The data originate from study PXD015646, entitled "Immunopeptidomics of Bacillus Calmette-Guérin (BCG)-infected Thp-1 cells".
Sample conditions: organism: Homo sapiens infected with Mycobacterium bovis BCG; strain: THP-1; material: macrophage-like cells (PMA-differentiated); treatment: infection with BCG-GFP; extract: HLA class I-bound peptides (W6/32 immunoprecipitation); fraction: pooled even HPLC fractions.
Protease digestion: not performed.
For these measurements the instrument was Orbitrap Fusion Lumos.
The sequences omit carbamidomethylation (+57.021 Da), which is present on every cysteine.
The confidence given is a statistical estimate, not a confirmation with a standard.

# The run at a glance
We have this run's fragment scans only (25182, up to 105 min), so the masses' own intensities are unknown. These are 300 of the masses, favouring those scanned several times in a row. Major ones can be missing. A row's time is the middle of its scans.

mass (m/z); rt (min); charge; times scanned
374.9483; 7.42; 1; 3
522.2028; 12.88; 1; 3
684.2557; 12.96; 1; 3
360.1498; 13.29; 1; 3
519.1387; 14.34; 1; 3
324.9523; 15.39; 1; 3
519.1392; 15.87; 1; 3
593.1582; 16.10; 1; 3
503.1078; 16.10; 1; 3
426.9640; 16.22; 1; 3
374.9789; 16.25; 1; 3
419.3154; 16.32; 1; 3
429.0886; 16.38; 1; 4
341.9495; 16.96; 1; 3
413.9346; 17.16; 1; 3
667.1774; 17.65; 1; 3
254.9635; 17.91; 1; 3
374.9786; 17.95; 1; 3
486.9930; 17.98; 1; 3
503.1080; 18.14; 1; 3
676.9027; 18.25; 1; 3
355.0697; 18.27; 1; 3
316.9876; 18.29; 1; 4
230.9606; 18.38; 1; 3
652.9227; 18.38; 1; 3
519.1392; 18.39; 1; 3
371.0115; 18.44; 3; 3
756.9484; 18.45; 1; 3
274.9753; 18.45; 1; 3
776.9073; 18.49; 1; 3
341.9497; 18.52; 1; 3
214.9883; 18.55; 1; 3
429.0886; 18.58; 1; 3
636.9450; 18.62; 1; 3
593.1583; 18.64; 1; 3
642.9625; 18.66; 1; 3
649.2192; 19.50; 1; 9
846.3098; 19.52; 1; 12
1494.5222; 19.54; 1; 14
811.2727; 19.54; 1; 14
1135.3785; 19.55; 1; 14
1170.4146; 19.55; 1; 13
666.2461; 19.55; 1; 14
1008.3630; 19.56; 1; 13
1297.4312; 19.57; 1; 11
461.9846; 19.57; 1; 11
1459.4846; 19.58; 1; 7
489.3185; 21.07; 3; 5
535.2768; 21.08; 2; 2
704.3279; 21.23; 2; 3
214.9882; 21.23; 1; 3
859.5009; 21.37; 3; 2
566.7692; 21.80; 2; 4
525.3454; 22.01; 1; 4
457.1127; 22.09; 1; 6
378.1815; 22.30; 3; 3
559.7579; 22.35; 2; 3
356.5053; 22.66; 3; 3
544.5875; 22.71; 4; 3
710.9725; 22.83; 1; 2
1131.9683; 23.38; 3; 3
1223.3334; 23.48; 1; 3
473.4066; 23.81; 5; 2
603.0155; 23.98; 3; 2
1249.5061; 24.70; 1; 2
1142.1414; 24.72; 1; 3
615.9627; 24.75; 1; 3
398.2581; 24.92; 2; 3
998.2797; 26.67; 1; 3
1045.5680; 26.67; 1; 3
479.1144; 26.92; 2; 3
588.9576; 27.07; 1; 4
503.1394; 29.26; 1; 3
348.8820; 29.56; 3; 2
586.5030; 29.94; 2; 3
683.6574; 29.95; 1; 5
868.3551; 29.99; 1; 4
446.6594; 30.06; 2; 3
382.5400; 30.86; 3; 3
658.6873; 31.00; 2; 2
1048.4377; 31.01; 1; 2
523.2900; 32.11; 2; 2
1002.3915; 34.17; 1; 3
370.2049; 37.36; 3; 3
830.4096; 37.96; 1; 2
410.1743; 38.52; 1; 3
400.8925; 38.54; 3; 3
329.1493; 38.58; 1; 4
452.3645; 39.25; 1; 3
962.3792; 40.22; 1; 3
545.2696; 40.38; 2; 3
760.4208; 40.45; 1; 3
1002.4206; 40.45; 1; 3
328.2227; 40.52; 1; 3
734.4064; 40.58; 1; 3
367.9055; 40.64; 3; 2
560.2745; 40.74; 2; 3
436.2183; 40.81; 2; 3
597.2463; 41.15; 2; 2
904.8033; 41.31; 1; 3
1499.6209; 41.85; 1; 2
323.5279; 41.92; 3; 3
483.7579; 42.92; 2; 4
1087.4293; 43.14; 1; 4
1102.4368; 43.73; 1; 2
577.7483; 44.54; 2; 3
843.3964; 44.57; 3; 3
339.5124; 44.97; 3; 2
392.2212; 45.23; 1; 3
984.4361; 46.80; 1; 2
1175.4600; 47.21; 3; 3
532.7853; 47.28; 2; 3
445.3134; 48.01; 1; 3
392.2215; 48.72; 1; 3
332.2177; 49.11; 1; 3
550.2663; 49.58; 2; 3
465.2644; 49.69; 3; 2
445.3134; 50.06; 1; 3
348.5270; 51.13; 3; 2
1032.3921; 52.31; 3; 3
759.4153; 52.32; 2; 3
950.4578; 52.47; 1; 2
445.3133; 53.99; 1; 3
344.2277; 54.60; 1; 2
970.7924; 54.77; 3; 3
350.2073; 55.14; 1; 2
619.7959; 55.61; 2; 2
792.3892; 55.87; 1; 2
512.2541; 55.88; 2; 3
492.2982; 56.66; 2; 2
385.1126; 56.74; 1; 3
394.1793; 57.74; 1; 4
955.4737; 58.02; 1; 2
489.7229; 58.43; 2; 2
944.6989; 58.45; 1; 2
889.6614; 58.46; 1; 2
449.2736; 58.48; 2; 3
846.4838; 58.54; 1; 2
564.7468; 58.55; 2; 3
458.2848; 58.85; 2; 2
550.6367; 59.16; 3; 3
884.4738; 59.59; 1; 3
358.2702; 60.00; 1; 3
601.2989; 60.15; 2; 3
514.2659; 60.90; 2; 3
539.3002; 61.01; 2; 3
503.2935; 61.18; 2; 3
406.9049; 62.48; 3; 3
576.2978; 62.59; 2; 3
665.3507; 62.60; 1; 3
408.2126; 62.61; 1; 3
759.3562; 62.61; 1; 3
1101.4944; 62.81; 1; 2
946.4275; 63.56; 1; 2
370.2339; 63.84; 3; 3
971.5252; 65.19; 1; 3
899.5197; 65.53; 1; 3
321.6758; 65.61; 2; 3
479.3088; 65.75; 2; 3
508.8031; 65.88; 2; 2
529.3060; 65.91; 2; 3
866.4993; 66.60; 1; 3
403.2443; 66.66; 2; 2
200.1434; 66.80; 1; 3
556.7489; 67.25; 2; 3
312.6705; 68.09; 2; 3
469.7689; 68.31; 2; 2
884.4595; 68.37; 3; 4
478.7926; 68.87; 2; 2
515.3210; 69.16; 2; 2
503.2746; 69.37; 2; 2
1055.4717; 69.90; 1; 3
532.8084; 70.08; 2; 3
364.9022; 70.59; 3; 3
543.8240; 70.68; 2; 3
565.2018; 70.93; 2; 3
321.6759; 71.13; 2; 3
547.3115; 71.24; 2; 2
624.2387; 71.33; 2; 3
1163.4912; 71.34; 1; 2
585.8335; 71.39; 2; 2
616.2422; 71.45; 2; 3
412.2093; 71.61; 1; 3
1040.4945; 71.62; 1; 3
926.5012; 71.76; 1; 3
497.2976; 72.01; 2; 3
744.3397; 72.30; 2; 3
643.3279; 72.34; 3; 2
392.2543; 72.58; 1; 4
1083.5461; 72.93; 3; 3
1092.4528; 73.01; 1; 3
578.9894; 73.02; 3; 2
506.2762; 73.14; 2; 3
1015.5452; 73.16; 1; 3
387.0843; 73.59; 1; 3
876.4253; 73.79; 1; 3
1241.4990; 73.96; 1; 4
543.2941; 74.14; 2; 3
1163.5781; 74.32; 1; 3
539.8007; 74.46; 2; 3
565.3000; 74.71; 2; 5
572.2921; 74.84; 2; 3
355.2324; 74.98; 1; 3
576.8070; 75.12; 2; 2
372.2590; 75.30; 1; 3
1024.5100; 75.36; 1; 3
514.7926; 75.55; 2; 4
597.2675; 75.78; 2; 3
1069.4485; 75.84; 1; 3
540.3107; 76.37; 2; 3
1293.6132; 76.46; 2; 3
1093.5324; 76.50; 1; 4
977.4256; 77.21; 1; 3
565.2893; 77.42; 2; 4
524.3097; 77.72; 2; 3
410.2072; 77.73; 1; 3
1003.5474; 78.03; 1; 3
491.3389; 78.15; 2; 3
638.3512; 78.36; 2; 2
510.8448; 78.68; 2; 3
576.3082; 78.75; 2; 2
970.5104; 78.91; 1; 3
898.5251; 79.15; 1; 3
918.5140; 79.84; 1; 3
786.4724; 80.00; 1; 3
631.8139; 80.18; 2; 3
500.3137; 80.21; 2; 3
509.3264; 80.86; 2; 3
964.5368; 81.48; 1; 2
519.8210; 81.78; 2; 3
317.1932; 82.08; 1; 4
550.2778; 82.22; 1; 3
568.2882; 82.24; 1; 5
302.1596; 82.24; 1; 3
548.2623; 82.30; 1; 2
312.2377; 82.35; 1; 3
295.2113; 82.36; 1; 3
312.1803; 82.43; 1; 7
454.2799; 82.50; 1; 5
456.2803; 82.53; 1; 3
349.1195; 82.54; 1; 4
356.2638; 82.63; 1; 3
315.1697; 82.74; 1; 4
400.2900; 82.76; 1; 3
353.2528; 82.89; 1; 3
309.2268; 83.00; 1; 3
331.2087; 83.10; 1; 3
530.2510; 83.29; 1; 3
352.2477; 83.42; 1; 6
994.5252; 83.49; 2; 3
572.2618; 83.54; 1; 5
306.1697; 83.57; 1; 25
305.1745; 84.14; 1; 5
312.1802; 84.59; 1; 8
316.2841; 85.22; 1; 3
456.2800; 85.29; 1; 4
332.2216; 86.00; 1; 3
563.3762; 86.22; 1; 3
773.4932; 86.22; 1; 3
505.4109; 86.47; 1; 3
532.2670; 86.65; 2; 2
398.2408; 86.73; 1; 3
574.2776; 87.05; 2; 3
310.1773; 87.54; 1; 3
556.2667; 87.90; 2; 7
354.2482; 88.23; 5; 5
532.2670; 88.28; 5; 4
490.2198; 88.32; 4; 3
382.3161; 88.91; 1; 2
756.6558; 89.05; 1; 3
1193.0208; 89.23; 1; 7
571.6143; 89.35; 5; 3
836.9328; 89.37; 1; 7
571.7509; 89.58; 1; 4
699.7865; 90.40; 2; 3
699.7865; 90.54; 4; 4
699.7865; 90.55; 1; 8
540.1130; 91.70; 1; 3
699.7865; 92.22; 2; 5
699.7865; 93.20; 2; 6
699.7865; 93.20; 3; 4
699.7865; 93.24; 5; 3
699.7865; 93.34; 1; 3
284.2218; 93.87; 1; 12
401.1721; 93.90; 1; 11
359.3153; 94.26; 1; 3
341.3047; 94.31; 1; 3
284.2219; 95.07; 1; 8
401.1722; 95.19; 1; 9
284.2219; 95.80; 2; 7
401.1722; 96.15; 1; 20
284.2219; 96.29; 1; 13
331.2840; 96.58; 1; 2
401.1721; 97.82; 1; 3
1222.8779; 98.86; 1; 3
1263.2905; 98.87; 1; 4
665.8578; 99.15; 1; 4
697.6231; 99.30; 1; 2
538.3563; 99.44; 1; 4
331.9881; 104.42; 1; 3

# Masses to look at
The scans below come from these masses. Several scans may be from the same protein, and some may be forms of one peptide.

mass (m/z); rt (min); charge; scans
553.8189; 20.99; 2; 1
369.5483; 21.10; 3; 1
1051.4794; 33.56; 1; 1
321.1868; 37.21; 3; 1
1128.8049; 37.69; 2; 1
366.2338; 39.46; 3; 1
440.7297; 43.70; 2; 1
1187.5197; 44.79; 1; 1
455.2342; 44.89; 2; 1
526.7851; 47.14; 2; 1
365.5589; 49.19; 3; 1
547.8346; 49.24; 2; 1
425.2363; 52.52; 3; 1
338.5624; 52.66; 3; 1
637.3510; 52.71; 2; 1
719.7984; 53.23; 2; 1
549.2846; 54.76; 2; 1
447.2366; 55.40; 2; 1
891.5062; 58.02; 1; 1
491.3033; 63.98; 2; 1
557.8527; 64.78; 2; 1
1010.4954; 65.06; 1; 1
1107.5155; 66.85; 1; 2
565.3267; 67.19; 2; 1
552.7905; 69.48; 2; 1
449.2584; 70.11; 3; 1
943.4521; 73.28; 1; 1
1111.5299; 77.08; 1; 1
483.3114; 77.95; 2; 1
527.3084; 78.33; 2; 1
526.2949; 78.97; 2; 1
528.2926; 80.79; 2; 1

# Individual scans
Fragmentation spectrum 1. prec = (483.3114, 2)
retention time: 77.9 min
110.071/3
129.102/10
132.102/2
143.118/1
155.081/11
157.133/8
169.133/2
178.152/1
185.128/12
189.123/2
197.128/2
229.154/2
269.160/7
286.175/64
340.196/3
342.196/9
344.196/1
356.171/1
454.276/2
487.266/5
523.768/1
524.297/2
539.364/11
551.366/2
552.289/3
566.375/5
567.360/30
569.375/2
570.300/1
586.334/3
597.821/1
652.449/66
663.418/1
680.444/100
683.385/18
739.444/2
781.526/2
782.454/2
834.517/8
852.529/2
Assignments: 132.102 = y_1, 189.123 = y_2, 286.175 = y_3, 454.276 = b_4, 567.360 = b_5, 680.444 = b_6, 834.517 = b_8, 663.418 = b_6-NH3, 539.364 = a_5, 652.449 = a_6, 155.081 = internal PG
Peptide candidates:
1. RLPSILPGL - 0.90
2. PRSLLLPGI - 0.10
Another sequence also explains some of the peaks.
Source protein: DENN domain-containing protein 4B (DENND4B, O75064, Homo sapiens)

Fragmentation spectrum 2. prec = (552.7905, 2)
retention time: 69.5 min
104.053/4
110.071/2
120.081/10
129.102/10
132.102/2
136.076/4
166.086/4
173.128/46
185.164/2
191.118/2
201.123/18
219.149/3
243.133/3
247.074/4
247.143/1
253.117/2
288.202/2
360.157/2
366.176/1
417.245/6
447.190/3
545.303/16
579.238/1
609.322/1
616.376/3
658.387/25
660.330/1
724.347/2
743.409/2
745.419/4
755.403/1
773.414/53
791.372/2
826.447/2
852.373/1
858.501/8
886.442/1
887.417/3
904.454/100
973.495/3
Assignments: 132.102 = y_1, 288.202 = y_2, 417.245 = y_3, 545.303 = y_4, 658.387 = y_5, 773.414 = y_6, 904.454 = y_7, 201.123 = b_2, 447.190 = b_4, 755.403 = y_6-H2O, 886.442 = y_7-H2O, 173.128 = a_2, 247.074 = internal MD, 360.157 = internal LMD, 104.053 = immonium M
Peptide candidates:
1. SLMDLQERL - 0.99
Source protein: Stromal interaction molecule 2 (STIM2, Q9P246, Homo sapiens)

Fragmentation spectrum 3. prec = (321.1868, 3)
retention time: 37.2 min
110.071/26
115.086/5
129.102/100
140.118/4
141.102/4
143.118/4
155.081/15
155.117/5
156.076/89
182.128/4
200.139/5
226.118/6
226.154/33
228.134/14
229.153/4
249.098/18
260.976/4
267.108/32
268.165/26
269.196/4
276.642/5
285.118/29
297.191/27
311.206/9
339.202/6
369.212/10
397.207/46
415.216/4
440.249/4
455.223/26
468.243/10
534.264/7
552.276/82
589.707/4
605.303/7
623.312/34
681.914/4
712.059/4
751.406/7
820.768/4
Assignments: 156.076 = y_1, 285.118 = y_2, 455.223 = y_4, 552.276 = y_5, 276.642 = y_5^2+, 623.312 = y_6, 751.406 = y_7, 267.108 = y_2-H2O, 534.264 = y_5-H2O, 605.303 = y_6-H2O, 155.081 = internal PG, 200.139 = internal KA, 226.118 = internal APG, 226.154 = internal PK, 268.165 = internal PGL, 297.191 = internal PKA, 339.202 = internal APGL, 397.207 = internal PGLE, 110.071 = immonium H
Peptide candidates:
1. LPKAPGLEH - 0.99
Source protein: Class E basic helix-loop-helix protein 40 (BHLHE40, O14503, Homo sapiens)

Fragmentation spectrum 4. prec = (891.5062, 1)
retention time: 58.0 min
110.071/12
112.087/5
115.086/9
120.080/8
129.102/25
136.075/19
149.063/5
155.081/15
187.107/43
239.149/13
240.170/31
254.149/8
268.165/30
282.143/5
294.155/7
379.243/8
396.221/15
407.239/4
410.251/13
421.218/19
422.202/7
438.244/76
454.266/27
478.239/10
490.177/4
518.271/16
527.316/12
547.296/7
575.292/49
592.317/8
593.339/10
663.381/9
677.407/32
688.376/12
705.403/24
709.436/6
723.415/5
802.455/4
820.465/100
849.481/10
Assignments: 187.107 = y_2, 454.266 = y_5, 709.436 = y_7, 282.143 = b_3, 438.244 = b_4, 592.317 = b_6, 705.403 = b_7, 802.455 = b_8, 593.339 = y_6-NH3, 421.218 = b_4-NH3, 518.271 = b_5-NH3, 575.292 = b_6-NH3, 688.376 = b_7-NH3, 155.081 = a_2, 254.149 = a_3, 410.251 = a_4, 677.407 = a_7, 268.165 = internal PGL, 112.087 = immonium R-NH3
Peptide candidates:
1. [Gln->pyro-Glu]-QAVRPGLPA - 0.99
Source protein: Vacuolar protein sorting-associated protein 18 homolog (VPS18, Q9P253, Homo sapiens)

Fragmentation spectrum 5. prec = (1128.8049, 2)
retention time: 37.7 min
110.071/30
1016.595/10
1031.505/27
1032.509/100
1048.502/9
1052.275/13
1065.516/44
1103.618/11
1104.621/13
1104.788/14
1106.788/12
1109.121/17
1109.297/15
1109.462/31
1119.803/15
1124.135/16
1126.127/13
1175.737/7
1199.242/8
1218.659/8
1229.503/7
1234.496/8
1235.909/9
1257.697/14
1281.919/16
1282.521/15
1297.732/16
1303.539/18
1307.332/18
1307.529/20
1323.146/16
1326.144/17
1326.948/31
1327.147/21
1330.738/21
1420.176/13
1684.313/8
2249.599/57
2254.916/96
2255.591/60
Assignments: none
Peptide candidates: not identified

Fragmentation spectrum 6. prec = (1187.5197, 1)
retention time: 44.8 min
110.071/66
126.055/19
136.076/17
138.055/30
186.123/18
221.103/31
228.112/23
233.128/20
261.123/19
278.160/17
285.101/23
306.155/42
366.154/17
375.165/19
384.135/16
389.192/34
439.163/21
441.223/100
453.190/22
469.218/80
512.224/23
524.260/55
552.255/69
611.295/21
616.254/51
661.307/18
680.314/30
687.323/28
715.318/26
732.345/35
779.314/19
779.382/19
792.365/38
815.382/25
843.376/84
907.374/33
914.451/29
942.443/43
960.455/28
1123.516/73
Assignments: 261.123 = b_2, 469.218 = b_4, 616.254 = b_5, 779.314 = b_6, 907.374 = b_7, 792.365 = y_6-CH4SO, 960.455 = y_8-CH4SO, 552.255 = b_5-CH4SO, 715.318 = b_6-CH4SO, 843.376 = b_7-CH4SO, 942.443 = b_8-CH4SO, 233.128 = a_2, 441.223 = a_4, 1123.516 = p-CH4SO, 306.155 = internal PAH, 439.163 = internal M[Oxidation]YQ, 453.190 = internal PAHM[Oxidation], 110.071 = immonium H, 136.076 = immonium Y
Peptide candidates:
1. YPAHM[Oxidation]YQVY - 0.99
Source protein: Class E basic helix-loop-helix protein 40 (BHLHE40, O14503, Homo sapiens)

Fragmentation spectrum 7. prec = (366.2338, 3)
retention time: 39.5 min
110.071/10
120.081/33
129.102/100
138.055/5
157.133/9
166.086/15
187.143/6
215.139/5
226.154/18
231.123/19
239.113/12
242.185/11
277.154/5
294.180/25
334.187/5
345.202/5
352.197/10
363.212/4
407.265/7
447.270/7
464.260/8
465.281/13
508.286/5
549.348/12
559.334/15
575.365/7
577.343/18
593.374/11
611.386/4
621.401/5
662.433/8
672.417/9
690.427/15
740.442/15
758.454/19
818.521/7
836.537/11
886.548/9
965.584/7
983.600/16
Assignments: 166.086 = y_1, 294.180 = y_2, 407.265 = y_3, 621.401 = y_5, 758.454 = y_6, 886.548 = y_7, 983.600 = y_8, 577.343 = b_5, 690.427 = b_6, 277.154 = y_2-NH3, 740.442 = y_6-H2O, 965.584 = y_8-H2O, 559.334 = b_5-H2O, 672.417 = b_6-H2O, 549.348 = a_5, 662.433 = a_6, 187.143 = internal TI-CO, 215.139 = internal TI, 226.154 = internal PK, 239.113 = internal HT, 242.185 = internal IK, 334.187 = internal HTI-H2O, 352.197 = internal HTI, 363.212 = internal PKH, 464.260 = internal PKHT, 465.281 = internal HTII, 110.071 = immonium H, 120.081 = immonium F
Peptide candidates:
1. LPKHTIIKF - 0.99
Source protein: DNA-binding protein SATB2 (SATB2, Q9UPW6, Homo sapiens)

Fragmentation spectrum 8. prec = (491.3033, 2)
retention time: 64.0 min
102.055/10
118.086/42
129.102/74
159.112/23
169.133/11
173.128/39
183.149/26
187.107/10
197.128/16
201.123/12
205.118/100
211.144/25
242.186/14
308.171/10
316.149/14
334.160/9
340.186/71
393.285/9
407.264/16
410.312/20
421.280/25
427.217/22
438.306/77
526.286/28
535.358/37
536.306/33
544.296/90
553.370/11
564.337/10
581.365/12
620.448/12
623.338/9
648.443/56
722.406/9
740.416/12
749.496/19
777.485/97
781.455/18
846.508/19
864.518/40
Assignments: 118.086 = y_1, 205.118 = y_2, 334.160 = y_3, 544.296 = y_5, 740.416 = y_7, 242.186 = b_2, 438.306 = b_4, 535.358 = b_5, 648.443 = b_6, 777.485 = b_7, 864.518 = b_8, 187.107 = y_2-H2O, 316.149 = y_3-H2O, 526.286 = y_5-H2O, 722.406 = y_7-H2O, 421.280 = b_4-NH3, 211.144 = b_4-NH3^2+, 846.508 = b_8-H2O, 410.312 = a_4, 620.448 = a_6, 169.133 = internal PV-CO, 197.128 = internal PV, 340.186 = internal PLE, 407.264 = internal LPVP, 427.217 = internal PLES, 536.306 = internal PVPLE, 623.338 = internal PVPLES, 102.055 = immonium E
Peptide candidates:
1. KLPVPLESV - 0.99
Source protein: RANBP2-like and GRIP domain-containing protein 1 (RGPD1, P0DJD0, Homo sapiens) (or a close relative)

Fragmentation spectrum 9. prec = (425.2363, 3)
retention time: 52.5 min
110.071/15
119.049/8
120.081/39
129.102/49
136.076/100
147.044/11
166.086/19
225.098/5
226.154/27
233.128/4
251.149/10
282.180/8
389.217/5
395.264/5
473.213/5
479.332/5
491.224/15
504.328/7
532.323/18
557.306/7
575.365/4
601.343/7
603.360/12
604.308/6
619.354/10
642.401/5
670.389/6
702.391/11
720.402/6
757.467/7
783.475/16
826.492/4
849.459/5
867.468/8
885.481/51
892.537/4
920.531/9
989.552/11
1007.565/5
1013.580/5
Assignments: 166.086 = y_1, 491.224 = y_4, 604.308 = y_5, 885.481 = y_8, 1013.580 = y_9, 389.217 = b_3, 557.306 = b_5, 670.389 = b_6, 783.475 = b_7, 920.531 = b_8, 1007.565 = b_9, 473.213 = y_4-H2O, 867.468 = y_8-H2O, 989.552 = b_9-H2O, 233.128 = a_2, 892.537 = a_8, 225.098 = internal HS, 226.154 = internal PK, 251.149 = internal LH, 282.180 = internal PAL, 395.264 = internal PALL, 532.323 = internal PALLH, 619.354 = internal PALLHS, 110.071 = immonium H, 120.081 = immonium F, 136.076 = immonium Y
Peptide candidates:
1. YPKPALLHSTF - 0.99
Source protein: Tryptophan--tRNA ligase, cytoplasmic (WARS1, P23381, Homo sapiens)

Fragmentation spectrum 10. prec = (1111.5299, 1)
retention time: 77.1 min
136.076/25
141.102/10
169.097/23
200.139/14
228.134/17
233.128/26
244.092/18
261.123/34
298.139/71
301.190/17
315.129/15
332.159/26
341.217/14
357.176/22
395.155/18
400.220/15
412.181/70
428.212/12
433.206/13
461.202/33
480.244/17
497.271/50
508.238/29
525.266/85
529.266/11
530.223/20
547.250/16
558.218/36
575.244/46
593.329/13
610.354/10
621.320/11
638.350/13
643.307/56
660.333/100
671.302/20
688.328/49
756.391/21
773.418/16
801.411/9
Assignments: 261.123 = b_2, 332.159 = b_3, 461.202 = b_4, 575.244 = b_5, 688.328 = b_6, 801.411 = b_7, 558.218 = b_5-NH3, 671.302 = b_6-NH3, 233.128 = a_2, 433.206 = a_4, 547.250 = a_5, 660.333 = a_6, 773.418 = a_7, 298.139 = internal PAE, 315.129 = internal AEN, 341.217 = internal NLI, 357.176 = internal ENL, 412.181 = internal PAEN, 428.212 = internal AENL, 525.266 = internal PAENL, 638.350 = internal PAENLI, 136.076 = immonium Y
Peptide candidates:
1. YPAENLIEY - 0.99
Source protein: PHD finger protein 10 (PHF10, Q8WUB8, Homo sapiens)

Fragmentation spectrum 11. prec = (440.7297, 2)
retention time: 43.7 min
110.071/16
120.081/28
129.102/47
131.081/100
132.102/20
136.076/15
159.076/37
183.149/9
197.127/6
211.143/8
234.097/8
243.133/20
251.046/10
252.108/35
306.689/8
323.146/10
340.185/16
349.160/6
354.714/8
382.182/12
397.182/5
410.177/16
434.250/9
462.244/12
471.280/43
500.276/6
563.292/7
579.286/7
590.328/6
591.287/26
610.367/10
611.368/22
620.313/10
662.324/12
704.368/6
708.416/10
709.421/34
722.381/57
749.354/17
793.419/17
Assignments: 132.102 = y_1, 471.280 = y_4, 722.381 = y_7, 793.419 = y_8, 159.076 = b_2, 410.177 = b_5, 620.313 = b_7, 749.354 = b_8, 243.133 = y_2-H2O, 590.328 = y_5-H2O, 704.368 = y_7-H2O, 131.081 = a_2, 382.182 = a_5, 183.149 = internal PL-CO, 211.143 = internal PL, 252.108 = internal GGH, 323.146 = internal AGGH, 340.185 = internal PLE, 349.160 = internal GGHP, 110.071 = immonium H
Peptide candidates:
1. SAGGHPLEL - 0.99
Source protein: DENN domain-containing protein 4B (DENND4B, O75064, Homo sapiens)

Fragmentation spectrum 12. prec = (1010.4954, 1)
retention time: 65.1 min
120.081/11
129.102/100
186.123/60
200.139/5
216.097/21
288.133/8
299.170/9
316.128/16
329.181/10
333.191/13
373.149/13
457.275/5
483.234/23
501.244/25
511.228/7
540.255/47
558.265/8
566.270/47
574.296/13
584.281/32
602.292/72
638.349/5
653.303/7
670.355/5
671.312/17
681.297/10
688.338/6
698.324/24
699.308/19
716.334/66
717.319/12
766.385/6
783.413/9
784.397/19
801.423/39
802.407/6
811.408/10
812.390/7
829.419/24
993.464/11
Assignments: 638.349 = y_5, 316.128 = b_3, 373.149 = b_4, 501.244 = b_5, 602.292 = b_6, 716.334 = b_7, 829.419 = b_8, 483.234 = b_5-H2O, 584.281 = b_6-H2O, 698.324 = b_7-H2O, 699.308 = b_7-NH3, 811.408 = b_8-H2O, 812.390 = b_8-NH3, 288.133 = a_3, 574.296 = a_6, 688.338 = a_7, 801.423 = a_8, 993.464 = p-NH3, 186.123 = internal GK, 216.097 = internal TN, 329.181 = internal TNI, 333.191 = internal FGK, 457.275 = internal KTNI, 120.081 = immonium F
Peptide candidates:
1. [Gln->pyro-Glu]-QGFGKTNIY - 0.99
Source protein: STING ER exit protein (STEEP1, Q9H5V9, Homo sapiens)

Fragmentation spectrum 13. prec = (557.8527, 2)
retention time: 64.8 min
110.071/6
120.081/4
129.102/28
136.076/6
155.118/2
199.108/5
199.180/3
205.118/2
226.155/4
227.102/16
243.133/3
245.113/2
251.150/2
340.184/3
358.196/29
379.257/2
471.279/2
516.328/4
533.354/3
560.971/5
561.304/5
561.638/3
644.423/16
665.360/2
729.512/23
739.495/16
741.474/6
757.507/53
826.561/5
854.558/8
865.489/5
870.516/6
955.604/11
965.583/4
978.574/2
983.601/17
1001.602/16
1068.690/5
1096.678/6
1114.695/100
Assignments: 358.196 = y_3, 471.279 = y_4, 516.328 = b_4, 644.423 = b_5, 757.507 = b_6, 379.257 = b_6^2+, 854.558 = b_7, 983.601 = b_8, 243.133 = y_2-H2O, 340.184 = y_3-H2O, 739.495 = b_6-H2O, 965.583 = b_8-H2O, 729.512 = a_6, 826.561 = a_7, 955.604 = a_8, 1114.695 = p, 120.081 = immonium F
Peptide candidates:
1. RLFVKLPEI - 0.75
2. RLVKFLPEI - 0.20
Another sequence also explains some of the peaks.
Source protein: MSL complex subunit 3 (MSL3, Q8N5Y2, Homo sapiens) (or a close relative), if the peptide is right

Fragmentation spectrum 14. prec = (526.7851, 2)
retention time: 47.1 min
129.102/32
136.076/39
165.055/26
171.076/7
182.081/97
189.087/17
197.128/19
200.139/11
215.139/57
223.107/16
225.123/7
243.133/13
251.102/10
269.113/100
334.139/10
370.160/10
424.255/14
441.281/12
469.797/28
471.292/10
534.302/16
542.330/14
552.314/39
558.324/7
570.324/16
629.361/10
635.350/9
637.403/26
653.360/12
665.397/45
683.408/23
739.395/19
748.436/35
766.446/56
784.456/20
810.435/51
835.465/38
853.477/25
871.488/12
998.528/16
Assignments: 182.081 = y_1, 269.113 = y_2, 370.160 = y_3, 739.395 = y_6, 810.435 = y_7, 243.133 = b_2, 570.324 = b_5, 683.408 = b_6, 784.456 = b_7, 871.488 = b_8, 251.102 = y_2-H2O, 225.123 = b_2-H2O, 424.255 = b_4-H2O, 552.314 = b_5-H2O, 665.397 = b_6-H2O, 766.446 = b_7-H2O, 853.477 = b_8-H2O, 215.139 = a_2, 542.330 = a_5, 171.076 = internal TS-H2O, 189.087 = internal TS, 200.139 = internal AK, 441.281 = internal LAKQ, 471.292 = internal KQIT, 136.076 = immonium Y
Peptide candidates:
1. ELAKQITSY - 0.99
Source protein: T-complex protein 1 subunit theta (CCT8, P50990, Homo sapiens)

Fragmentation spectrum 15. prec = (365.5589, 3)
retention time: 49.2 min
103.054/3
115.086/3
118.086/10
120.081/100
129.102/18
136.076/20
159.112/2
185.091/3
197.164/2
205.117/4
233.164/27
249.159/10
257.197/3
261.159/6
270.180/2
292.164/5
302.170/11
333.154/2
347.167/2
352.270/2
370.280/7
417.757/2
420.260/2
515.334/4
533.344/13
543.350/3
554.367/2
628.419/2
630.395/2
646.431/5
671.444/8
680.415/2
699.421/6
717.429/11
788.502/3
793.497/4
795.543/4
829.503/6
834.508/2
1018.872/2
Assignments: 118.086 = y_1, 205.117 = y_2, 302.170 = y_3, 543.350 = y_5, 671.444 = y_6, 834.508 = y_7, 417.757 = y_7^2+, 261.159 = b_2, 680.415 = b_5, 793.497 = b_6, 233.164 = a_2, 185.091 = internal PS, 257.197 = internal KK, 292.164 = internal YK, 370.280 = internal KKL, 420.260 = internal YKK, 533.344 = internal LYKK, 120.081 = immonium F, 136.076 = immonium Y
Peptide candidates:
1. FLYKKLPSV - 0.99
Source protein: Ragulator complex protein LAMTOR3 (LAMTOR3, Q9UHA4, Homo sapiens)

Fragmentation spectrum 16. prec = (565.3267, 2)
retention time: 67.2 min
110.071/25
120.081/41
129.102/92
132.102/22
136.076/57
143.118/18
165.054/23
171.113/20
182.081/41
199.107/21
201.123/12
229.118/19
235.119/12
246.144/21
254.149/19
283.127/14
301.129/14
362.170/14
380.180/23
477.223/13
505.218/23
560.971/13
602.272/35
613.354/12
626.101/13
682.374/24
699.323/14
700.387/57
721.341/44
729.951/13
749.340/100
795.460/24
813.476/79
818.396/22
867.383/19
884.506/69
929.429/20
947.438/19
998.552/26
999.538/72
Assignments: 132.102 = y_1, 246.144 = y_2, 613.354 = b_5, 700.387 = b_6, 813.476 = b_7, 884.506 = b_8, 998.552 = b_9, 229.118 = y_2-NH3, 682.374 = b_6-H2O, 795.460 = b_7-H2O
Peptide candidates:
1. KLLEESIANL - 0.99
Source protein: Glucocorticoid receptor (NR3C1, P04150, Homo sapiens)

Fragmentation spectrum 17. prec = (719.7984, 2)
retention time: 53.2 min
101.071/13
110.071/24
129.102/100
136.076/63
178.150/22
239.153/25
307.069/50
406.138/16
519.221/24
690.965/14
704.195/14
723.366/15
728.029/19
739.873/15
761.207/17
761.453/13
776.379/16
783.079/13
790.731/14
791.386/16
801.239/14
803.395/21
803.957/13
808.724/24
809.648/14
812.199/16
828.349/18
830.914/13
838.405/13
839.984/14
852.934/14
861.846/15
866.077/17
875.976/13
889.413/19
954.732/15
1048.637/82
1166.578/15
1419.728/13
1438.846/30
Assignments: none
Peptide candidates: no confident match

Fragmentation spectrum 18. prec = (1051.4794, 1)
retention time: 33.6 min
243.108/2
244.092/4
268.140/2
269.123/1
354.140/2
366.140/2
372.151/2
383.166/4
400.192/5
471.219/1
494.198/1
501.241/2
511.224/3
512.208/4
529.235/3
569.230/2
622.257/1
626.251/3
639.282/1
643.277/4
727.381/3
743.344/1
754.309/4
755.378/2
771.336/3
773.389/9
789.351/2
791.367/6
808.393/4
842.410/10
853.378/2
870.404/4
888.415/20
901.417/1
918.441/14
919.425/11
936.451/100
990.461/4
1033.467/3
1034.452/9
Assignments: 808.393 = y_7, 936.451 = y_8, 244.092 = b_2, 400.192 = b_3, 529.235 = b_4, 643.277 = b_6, 771.336 = b_7, 870.404 = b_8, 791.367 = y_7-NH3, 918.441 = y_8-H2O, 919.425 = y_8-NH3, 511.224 = b_4-H2O, 512.208 = b_4-NH3, 569.230 = b_5-NH3, 626.251 = b_6-NH3, 754.309 = b_7-NH3, 853.378 = b_8-NH3, 501.241 = a_4, 743.344 = a_7, 842.410 = a_8, 1033.467 = p-H2O, 1034.452 = p-NH3, 243.108 = internal GGQ, 372.151 = internal EGGQ
Peptide candidates:
1. DQREGGQVY - 0.99
Source protein: Proteasome subunit beta type-9 (PSMB9, P28065, Homo sapiens)

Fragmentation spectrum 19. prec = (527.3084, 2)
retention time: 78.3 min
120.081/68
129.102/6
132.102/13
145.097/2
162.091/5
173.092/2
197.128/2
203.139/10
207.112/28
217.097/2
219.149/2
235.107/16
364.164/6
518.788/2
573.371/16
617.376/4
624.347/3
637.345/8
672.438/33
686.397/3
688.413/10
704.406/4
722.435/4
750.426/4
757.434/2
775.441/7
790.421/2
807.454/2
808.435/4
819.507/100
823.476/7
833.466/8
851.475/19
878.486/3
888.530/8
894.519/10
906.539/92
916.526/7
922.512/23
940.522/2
Assignments: 132.102 = y_1, 203.139 = y_2, 573.371 = y_5, 672.438 = y_6, 819.507 = y_7, 906.539 = y_8, 235.107 = b_2, 637.345 = b_5, 750.426 = b_6, 851.475 = b_7, 922.512 = b_8, 888.530 = y_8-H2O, 217.097 = b_2-H2O, 364.164 = b_3-H2O, 833.466 = b_7-H2O, 207.112 = a_2, 722.435 = a_6, 823.476 = a_7, 894.519 = a_8, 518.788 = p-NH3^2+, 145.097 = internal TA-CO, 173.092 = internal TA, 120.081 = immonium F
Peptide candidates:
1. FSFVRITAL - 0.99
Source protein: C-Jun-amino-terminal kinase-interacting protein 4 (SPAG9, O60271, Homo sapiens) (or a close relative)

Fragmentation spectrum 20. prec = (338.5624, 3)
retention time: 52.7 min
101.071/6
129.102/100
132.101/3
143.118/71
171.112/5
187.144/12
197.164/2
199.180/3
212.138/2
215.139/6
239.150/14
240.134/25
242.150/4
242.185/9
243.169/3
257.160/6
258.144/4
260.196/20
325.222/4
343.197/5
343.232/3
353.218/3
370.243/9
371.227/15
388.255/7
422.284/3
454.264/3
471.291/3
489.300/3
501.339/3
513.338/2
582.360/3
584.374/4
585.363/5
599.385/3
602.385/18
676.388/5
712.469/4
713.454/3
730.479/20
Assignments: 132.101 = y_1, 260.196 = y_2, 388.255 = y_3, 501.339 = y_4, 602.385 = y_5, 730.479 = y_6, 422.284 = y_7^2+, 171.112 = b_2, 513.338 = b_5, 242.185 = y_2-H2O, 243.169 = y_2-NH3, 370.243 = y_3-H2O, 371.227 = y_3-NH3, 584.374 = y_5-H2O, 585.363 = y_5-NH3, 712.469 = y_6-H2O, 713.454 = y_6-NH3, 143.118 = a_2, 187.144 = internal TL-CO, 215.139 = internal TL, 242.150 = internal LQ, 257.160 = internal QK, 325.222 = internal LKT-H2O, 343.197 = internal TLQ, 343.232 = internal LKT, 471.291 = internal KTLQ, 101.071 = immonium Q
Peptide candidates:
1. GLLKTLQKL - 0.99
Source protein: Chloride intracellular channel protein 4 (CLIC4, Q9Y696, Homo sapiens)

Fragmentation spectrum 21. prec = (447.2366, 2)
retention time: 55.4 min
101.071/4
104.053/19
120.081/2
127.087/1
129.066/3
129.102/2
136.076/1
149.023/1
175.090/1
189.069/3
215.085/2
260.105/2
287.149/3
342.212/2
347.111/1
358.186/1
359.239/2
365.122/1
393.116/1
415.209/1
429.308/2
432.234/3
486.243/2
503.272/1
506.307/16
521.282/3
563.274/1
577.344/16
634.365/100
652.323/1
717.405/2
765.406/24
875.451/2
Assignments: 359.239 = y_3, 506.307 = y_4, 577.344 = y_5, 634.365 = y_6, 765.406 = y_7, 129.066 = b_2, 260.105 = b_3, 342.212 = y_3-NH3, 101.071 = a_2, 189.069 = internal MG, 432.234 = internal GAFR, 104.053 = immonium M, 120.081 = immonium F
Peptide candidates:
1. GAMGAFRAL - 0.99
Source protein: Tumor necrosis factor receptor superfamily member 18 (TNFRSF18, Q9Y5U5, Homo sapiens)

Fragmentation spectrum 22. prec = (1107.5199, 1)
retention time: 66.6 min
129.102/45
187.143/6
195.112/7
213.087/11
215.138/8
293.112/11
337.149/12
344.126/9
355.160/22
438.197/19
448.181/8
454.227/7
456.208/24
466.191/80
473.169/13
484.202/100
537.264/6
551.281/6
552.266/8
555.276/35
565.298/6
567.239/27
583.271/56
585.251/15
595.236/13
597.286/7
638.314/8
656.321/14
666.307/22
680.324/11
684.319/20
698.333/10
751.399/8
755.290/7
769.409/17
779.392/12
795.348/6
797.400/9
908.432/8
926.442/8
Assignments: 355.160 = b_3, 484.202 = b_4, 583.271 = b_5, 684.319 = b_6, 797.400 = b_7, 926.442 = b_8, 293.112 = y_2-H2O, 466.191 = b_4-H2O, 666.307 = b_6-H2O, 779.392 = b_7-H2O, 908.432 = b_8-H2O, 456.208 = a_4, 555.276 = a_5, 656.321 = a_6, 769.409 = a_7, 187.143 = internal TL-CO, 215.138 = internal TL
Peptide candidates:
1. [Gln->pyro-Glu]-QDKEVTLEY - 0.99
Source protein: RNA-binding protein 6 (RBM6, P78332, Homo sapiens)

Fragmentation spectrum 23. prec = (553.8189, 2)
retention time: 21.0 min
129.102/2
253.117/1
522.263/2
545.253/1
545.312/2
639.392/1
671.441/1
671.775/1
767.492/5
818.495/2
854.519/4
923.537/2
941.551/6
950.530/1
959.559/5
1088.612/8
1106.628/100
Assignments: 253.117 = y_2, 950.530 = y_8, 639.392 = b_5, 767.492 = b_6, 854.519 = b_7, 941.551 = b_8, 923.537 = b_8-H2O, 1106.628 = p
Peptide candidates:
1. RPKKEKSSF - 0.99
Source protein: E3 ubiquitin-protein ligase MYCBP2 (MYCBP2, O75592, Homo sapiens)

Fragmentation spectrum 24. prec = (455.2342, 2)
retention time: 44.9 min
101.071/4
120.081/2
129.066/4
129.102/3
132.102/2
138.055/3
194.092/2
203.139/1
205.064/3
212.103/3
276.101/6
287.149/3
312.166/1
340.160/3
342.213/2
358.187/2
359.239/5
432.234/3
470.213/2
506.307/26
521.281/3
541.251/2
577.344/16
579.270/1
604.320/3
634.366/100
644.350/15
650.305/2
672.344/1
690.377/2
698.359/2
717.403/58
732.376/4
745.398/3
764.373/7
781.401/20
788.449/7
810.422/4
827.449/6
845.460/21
Compared with scan 21, this peptide measures about 16.00 Da heavier. Recurring here: that scan's b_2, y_3, y_4, y_5 and y_6. Moved by the same mass: that scan's b_3 to 276.101, y_7 to 781.401.
Assignments: 132.102 = y_1, 203.139 = y_2, 359.239 = y_3, 506.307 = y_4, 577.344 = y_5, 634.366 = y_6, 781.401 = y_7, 129.066 = b_2, 276.101 = b_3, 342.213 = y_3-NH3, 717.403 = y_7-CH4SO, 764.373 = y_7-NH3, 212.103 = b_3-CH4SO, 340.160 = b_5-CH4SO, 101.071 = a_2, 205.064 = internal M[Oxidation]G, 432.234 = internal GAFR, 120.081 = immonium F
Peptide candidates:
1. GAM[Oxidation]GAFRAL - 0.99
Source protein: Tumor necrosis factor receptor superfamily member 18 (TNFRSF18, Q9Y5U5, Homo sapiens)

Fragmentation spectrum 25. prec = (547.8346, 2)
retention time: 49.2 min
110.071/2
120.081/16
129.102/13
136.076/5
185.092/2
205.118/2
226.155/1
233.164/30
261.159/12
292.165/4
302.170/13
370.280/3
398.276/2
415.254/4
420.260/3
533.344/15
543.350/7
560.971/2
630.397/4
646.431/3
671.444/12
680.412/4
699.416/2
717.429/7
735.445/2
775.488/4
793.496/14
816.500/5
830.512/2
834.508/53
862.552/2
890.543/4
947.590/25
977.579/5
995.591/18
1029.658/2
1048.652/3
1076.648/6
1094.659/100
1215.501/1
Same neutral mass as scan 15, in a different charge state and at about the same time. Shared peaks include scan 15's b_2, b_5, b_6, y_2, y_3, y_5, y_6 and y_7.
Assignments: 205.118 = y_2, 302.170 = y_3, 415.254 = y_4, 543.350 = y_5, 671.444 = y_6, 834.508 = y_7, 947.590 = y_8, 261.159 = b_2, 680.412 = b_5, 793.496 = b_6, 890.543 = b_7, 977.579 = b_8, 816.500 = y_7-H2O, 775.488 = b_6-H2O, 233.164 = a_2, 862.552 = a_7, 1094.659 = p, 185.092 = internal PS, 292.165 = internal YK, 370.280 = internal KKL, 420.260 = internal YKK, 533.344 = internal LYKK, 120.081 = immonium F, 136.076 = immonium Y
Peptide candidates:
1. FLYKKLPSV - 0.99
Source protein: Ragulator complex protein LAMTOR3 (LAMTOR3, Q9UHA4, Homo sapiens)

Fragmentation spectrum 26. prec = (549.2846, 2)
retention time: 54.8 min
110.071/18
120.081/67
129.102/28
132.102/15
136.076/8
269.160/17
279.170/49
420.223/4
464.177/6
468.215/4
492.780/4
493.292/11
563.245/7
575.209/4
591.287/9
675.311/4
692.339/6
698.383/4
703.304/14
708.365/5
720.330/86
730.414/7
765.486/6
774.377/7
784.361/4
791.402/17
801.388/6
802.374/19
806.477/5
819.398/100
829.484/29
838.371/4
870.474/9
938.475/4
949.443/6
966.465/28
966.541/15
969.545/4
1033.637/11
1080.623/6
Assignments: 132.102 = y_1, 279.170 = y_2, 420.223 = b_3, 591.287 = b_5, 720.330 = b_6, 819.398 = b_7, 966.465 = b_8, 703.304 = b_6-NH3, 801.388 = b_7-H2O, 802.374 = b_7-NH3, 949.443 = b_8-NH3, 692.339 = a_6, 791.402 = a_7, 938.475 = a_8, 464.177 = internal YGNE, 120.081 = immonium F, 136.076 = immonium Y
Peptide candidates:
1. KQYGNEVFL - 0.95
Source protein: T-complex protein 1 subunit theta (CCT8, P50990, Homo sapiens)

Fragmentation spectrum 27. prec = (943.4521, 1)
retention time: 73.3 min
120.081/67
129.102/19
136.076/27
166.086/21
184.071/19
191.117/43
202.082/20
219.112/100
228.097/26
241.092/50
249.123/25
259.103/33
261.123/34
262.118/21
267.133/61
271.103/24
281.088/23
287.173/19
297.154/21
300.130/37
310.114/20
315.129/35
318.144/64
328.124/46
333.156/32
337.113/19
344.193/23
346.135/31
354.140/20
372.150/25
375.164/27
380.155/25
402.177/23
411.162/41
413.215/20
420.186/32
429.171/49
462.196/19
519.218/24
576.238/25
Assignments: 166.086 = y_1, 267.133 = y_2, 219.112 = b_2, 249.123 = y_2-H2O, 191.117 = a_2, 184.071 = internal GGS-H2O, 202.082 = internal GGS, 259.103 = internal GGSG, 120.081 = immonium F
Peptide candidates:
1. FAIGGSGSTF - 0.90
Source protein: Proteasome subunit beta type-9 (PSMB9, P28065, Homo sapiens)

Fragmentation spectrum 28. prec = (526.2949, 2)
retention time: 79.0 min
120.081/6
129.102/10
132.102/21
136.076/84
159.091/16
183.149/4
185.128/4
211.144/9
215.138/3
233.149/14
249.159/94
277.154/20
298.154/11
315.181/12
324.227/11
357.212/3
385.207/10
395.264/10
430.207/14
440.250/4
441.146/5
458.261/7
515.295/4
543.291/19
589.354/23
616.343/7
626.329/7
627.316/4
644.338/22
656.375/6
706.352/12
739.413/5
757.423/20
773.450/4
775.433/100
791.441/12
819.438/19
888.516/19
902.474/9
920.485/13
Assignments: 132.102 = y_1, 233.149 = y_2, 589.354 = y_5, 775.433 = y_6, 888.516 = y_7, 277.154 = b_2, 706.352 = b_5, 819.438 = b_6, 920.485 = b_7, 215.138 = y_2-H2O, 757.423 = y_6-H2O, 902.474 = b_7-H2O, 249.159 = a_2, 791.441 = a_6, 315.181 = internal WK, 357.212 = internal KDL, 430.207 = internal WKD, 458.261 = internal KDLT, 543.291 = internal LWKD, 136.076 = immonium Y, 159.091 = immonium W
Peptide candidates:
1. YLWKDLTL - 0.99
Source protein: Tryptophan--tRNA ligase, cytoplasmic (WARS1, P23381, Homo sapiens)

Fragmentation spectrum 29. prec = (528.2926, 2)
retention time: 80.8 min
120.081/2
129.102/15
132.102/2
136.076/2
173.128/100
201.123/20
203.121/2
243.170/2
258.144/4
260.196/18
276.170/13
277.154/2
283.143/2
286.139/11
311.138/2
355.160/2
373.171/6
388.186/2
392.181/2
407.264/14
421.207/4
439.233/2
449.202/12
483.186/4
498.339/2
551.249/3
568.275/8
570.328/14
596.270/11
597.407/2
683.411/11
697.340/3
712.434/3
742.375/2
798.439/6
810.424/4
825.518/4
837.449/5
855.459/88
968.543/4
Assignments: 132.102 = y_1, 260.196 = y_2, 407.264 = y_3, 570.328 = y_4, 683.411 = y_5, 798.439 = y_6, 855.459 = y_7, 968.543 = y_8, 201.123 = b_2, 258.144 = b_3, 373.171 = b_4, 243.170 = y_2-NH3, 277.154 = y_4-NH3^2+, 837.449 = y_7-H2O, 355.160 = b_4-H2O, 173.128 = a_2, 276.170 = internal FK, 283.143 = internal YF-CO, 286.139 = internal LGD, 311.138 = internal YF, 392.181 = internal DIY, 439.233 = internal YFK, 449.202 = internal GDIY, 120.081 = immonium F, 136.076 = immonium Y
Peptide candidates:
1. SLGDIYFKL - 0.99
Source protein: Cation-independent mannose-6-phosphate receptor (IGF2R, P11717, Homo sapiens)
Further peaks fit a co-eluting peptide: VMLDVPIRL (2+), giving 498.339 = y_4, 597.407 = y_5, 712.434 = y_6, 825.518 = y_7

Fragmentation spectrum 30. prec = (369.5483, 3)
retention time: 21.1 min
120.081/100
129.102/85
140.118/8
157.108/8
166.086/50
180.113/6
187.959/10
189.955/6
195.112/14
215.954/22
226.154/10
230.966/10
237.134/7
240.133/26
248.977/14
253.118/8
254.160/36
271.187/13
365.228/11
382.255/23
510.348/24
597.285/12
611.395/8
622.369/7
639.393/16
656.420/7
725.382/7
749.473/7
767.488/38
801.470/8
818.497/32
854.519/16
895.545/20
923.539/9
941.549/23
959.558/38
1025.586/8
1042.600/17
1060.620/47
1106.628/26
Same neutral mass as scan 23, in a different charge state and at about the same time. Recurring here: scan 23's b_5, b_6, b_7, b_8 and y_2.
Assignments: 166.086 = y_1, 253.118 = y_2, 597.285 = y_5, 725.382 = y_6, 254.160 = b_2, 382.255 = b_3, 510.348 = b_4, 639.393 = b_5, 767.488 = b_6, 854.519 = b_7, 941.549 = b_8, 237.134 = b_2-NH3, 365.228 = b_3-NH3, 622.369 = b_5-NH3, 749.473 = b_6-H2O, 923.539 = b_8-H2O, 611.395 = a_5, 1106.628 = p, 226.154 = internal PK, 120.081 = immonium F
Peptide candidates:
1. RPKKEKSSF - 0.99
Source protein: E3 ubiquitin-protein ligase MYCBP2 (MYCBP2, O75592, Homo sapiens)

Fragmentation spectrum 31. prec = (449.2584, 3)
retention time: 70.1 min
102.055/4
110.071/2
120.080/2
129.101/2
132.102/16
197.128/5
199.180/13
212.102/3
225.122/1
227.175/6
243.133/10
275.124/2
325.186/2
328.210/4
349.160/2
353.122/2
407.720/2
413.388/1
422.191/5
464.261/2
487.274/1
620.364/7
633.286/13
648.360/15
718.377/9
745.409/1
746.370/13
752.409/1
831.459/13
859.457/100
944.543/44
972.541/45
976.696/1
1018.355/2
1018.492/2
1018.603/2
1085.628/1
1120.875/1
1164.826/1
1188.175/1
Assignments: 132.102 = y_1, 227.175 = b_2, 648.360 = b_5, 745.409 = b_6, 859.457 = b_7, 972.541 = b_8, 1085.628 = b_9, 243.133 = y_2-H2O, 199.180 = a_2, 620.364 = a_5, 831.459 = a_7, 944.543 = a_8, 212.102 = internal PN, 275.124 = internal HH, 325.186 = internal PNI, 349.160 = internal HPN, 422.191 = internal FHH, 102.055 = immonium E, 110.071 = immonium H, 120.080 = immonium F
Peptide candidates:
1. LLFHHPNILEL - 0.99
Source protein: Interleukin-1 receptor-associated kinase 3 (IRAK3, Q9Y616, Homo sapiens)

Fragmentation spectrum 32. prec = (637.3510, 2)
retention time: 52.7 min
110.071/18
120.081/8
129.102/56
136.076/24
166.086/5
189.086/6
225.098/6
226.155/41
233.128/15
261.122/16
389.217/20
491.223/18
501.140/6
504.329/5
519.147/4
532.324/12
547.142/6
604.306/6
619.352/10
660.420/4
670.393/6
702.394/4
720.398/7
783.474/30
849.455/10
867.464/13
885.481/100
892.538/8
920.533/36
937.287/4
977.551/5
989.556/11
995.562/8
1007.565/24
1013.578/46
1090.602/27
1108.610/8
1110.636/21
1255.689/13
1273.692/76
The same neutral mass as scan 9, in a different charge state and at about the same time. The peaks in common include scan 9's b_7, b_8, b_9, y_1, y_4, y_5, y_8 and y_9.
Assignments: 166.086 = y_1, 491.223 = y_4, 604.306 = y_5, 885.481 = y_8, 1013.578 = y_9, 1110.636 = y_10, 261.122 = b_2, 389.217 = b_3, 670.393 = b_6, 783.474 = b_7, 920.533 = b_8, 1007.565 = b_9, 1108.610 = b_10, 867.464 = y_8-H2O, 995.562 = y_9-H2O, 989.556 = b_9-H2O, 1090.602 = b_10-H2O, 233.128 = a_2, 892.538 = a_8, 1273.692 = p, 189.086 = internal ST, 225.098 = internal HS, 226.155 = internal PK, 532.324 = internal PALLH, 619.352 = internal PALLHS, 110.071 = immonium H, 120.081 = immonium F, 136.076 = immonium Y
Peptide candidates:
1. YPKPALLHSTF - 0.99
Source protein: Tryptophan--tRNA ligase, cytoplasmic (WARS1, P23381, Homo sapiens)

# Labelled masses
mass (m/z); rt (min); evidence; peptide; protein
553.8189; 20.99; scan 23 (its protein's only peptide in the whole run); RPKKEKSSF; MYCBP2 (rests on one peptide)
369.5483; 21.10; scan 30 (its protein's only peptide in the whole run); RPKKEKSSF; MYCBP2 (rests on one peptide)
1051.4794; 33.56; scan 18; DQREGGQVY; PSMB9
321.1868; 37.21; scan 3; LPKAPGLEH; BHLHE40
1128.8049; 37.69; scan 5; no label; -
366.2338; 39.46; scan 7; LPKHTIIKF; SATB2
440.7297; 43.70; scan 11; SAGGHPLEL; DENND4B
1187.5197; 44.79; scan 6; YPAHM[Oxidation]YQVY; BHLHE40
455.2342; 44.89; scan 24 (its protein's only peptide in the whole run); GAM[Oxidation]GAFRAL; TNFRSF18 (rests on one peptide)
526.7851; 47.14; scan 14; ELAKQITSY; CCT8
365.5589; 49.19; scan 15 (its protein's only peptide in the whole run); FLYKKLPSV; LAMTOR3 (rests on one peptide)
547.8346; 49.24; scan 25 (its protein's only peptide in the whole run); FLYKKLPSV; LAMTOR3 (rests on one peptide)
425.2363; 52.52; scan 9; YPKPALLHSTF; WARS1
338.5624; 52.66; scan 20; GLLKTLQKL; CLIC4
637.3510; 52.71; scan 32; YPKPALLHSTF; WARS1
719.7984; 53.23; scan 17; no label; -
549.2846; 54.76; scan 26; KQYGNEVFL; CCT8
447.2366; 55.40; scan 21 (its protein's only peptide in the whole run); GAMGAFRAL; TNFRSF18 (rests on one peptide)
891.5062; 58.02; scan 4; [Gln->pyro-Glu]-QAVRPGLPA; VPS18
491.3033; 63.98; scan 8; KLPVPLESV; RGPD1 (or a close relative)
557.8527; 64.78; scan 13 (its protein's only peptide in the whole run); RLFVKLPEI (uncertain); MSL3 (or a close relative), if the peptide is right (rests on one peptide)
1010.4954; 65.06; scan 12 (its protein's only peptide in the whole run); [Gln->pyro-Glu]-QGFGKTNIY; STEEP1 (rests on one peptide)
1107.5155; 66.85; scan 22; [Gln->pyro-Glu]-QDKEVTLEY; RBM6
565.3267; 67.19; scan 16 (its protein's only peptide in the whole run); KLLEESIANL; NR3C1 (rests on one peptide)
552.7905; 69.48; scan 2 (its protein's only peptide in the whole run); SLMDLQERL; STIM2 (rests on one peptide)
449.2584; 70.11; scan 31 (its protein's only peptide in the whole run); LLFHHPNILEL; IRAK3 (rests on one peptide)
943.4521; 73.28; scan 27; FAIGGSGSTF; PSMB9
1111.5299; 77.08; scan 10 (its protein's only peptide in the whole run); YPAENLIEY; PHF10 (rests on one peptide)
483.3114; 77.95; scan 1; RLPSILPGL; DENND4B
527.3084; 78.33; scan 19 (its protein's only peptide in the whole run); FSFVRITAL; SPAG9 (or a close relative) (rests on one peptide)
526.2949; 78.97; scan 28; YLWKDLTL; WARS1
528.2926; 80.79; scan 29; SLGDIYFKL; IGF2R

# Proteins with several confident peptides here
- Scans 1 and 11: 2 peptides of DENN domain-containing protein 4B (DENND4B, O75064, Homo sapiens). These scans cover residues 71-79 and 1312-1320 of its 1496 residues.
- Scans 3 and 6: 2 peptides of Class E basic helix-loop-helix protein 40 (BHLHE40, O14503, Homo sapiens). These scans cover residues 14-22 and 29-37 of its 412 residues.
- Scans 9, 28 and 32: 2 peptides of Tryptophan--tRNA ligase, cytoplasmic (WARS1, P23381, Homo sapiens). These scans cover residues 201-208 and 329-339 of its 471 residues.
- Scans 14 and 26: 2 peptides of T-complex protein 1 subunit theta (CCT8, P50990, Homo sapiens). These scans cover residues 171-179 and 418-426 of its 548 residues.
- Scans 18 and 27: 2 peptides of Proteasome subunit beta type-9 (PSMB9, P28065, Homo sapiens). These scans cover residues 124-132 and 144-153 of its 219 residues.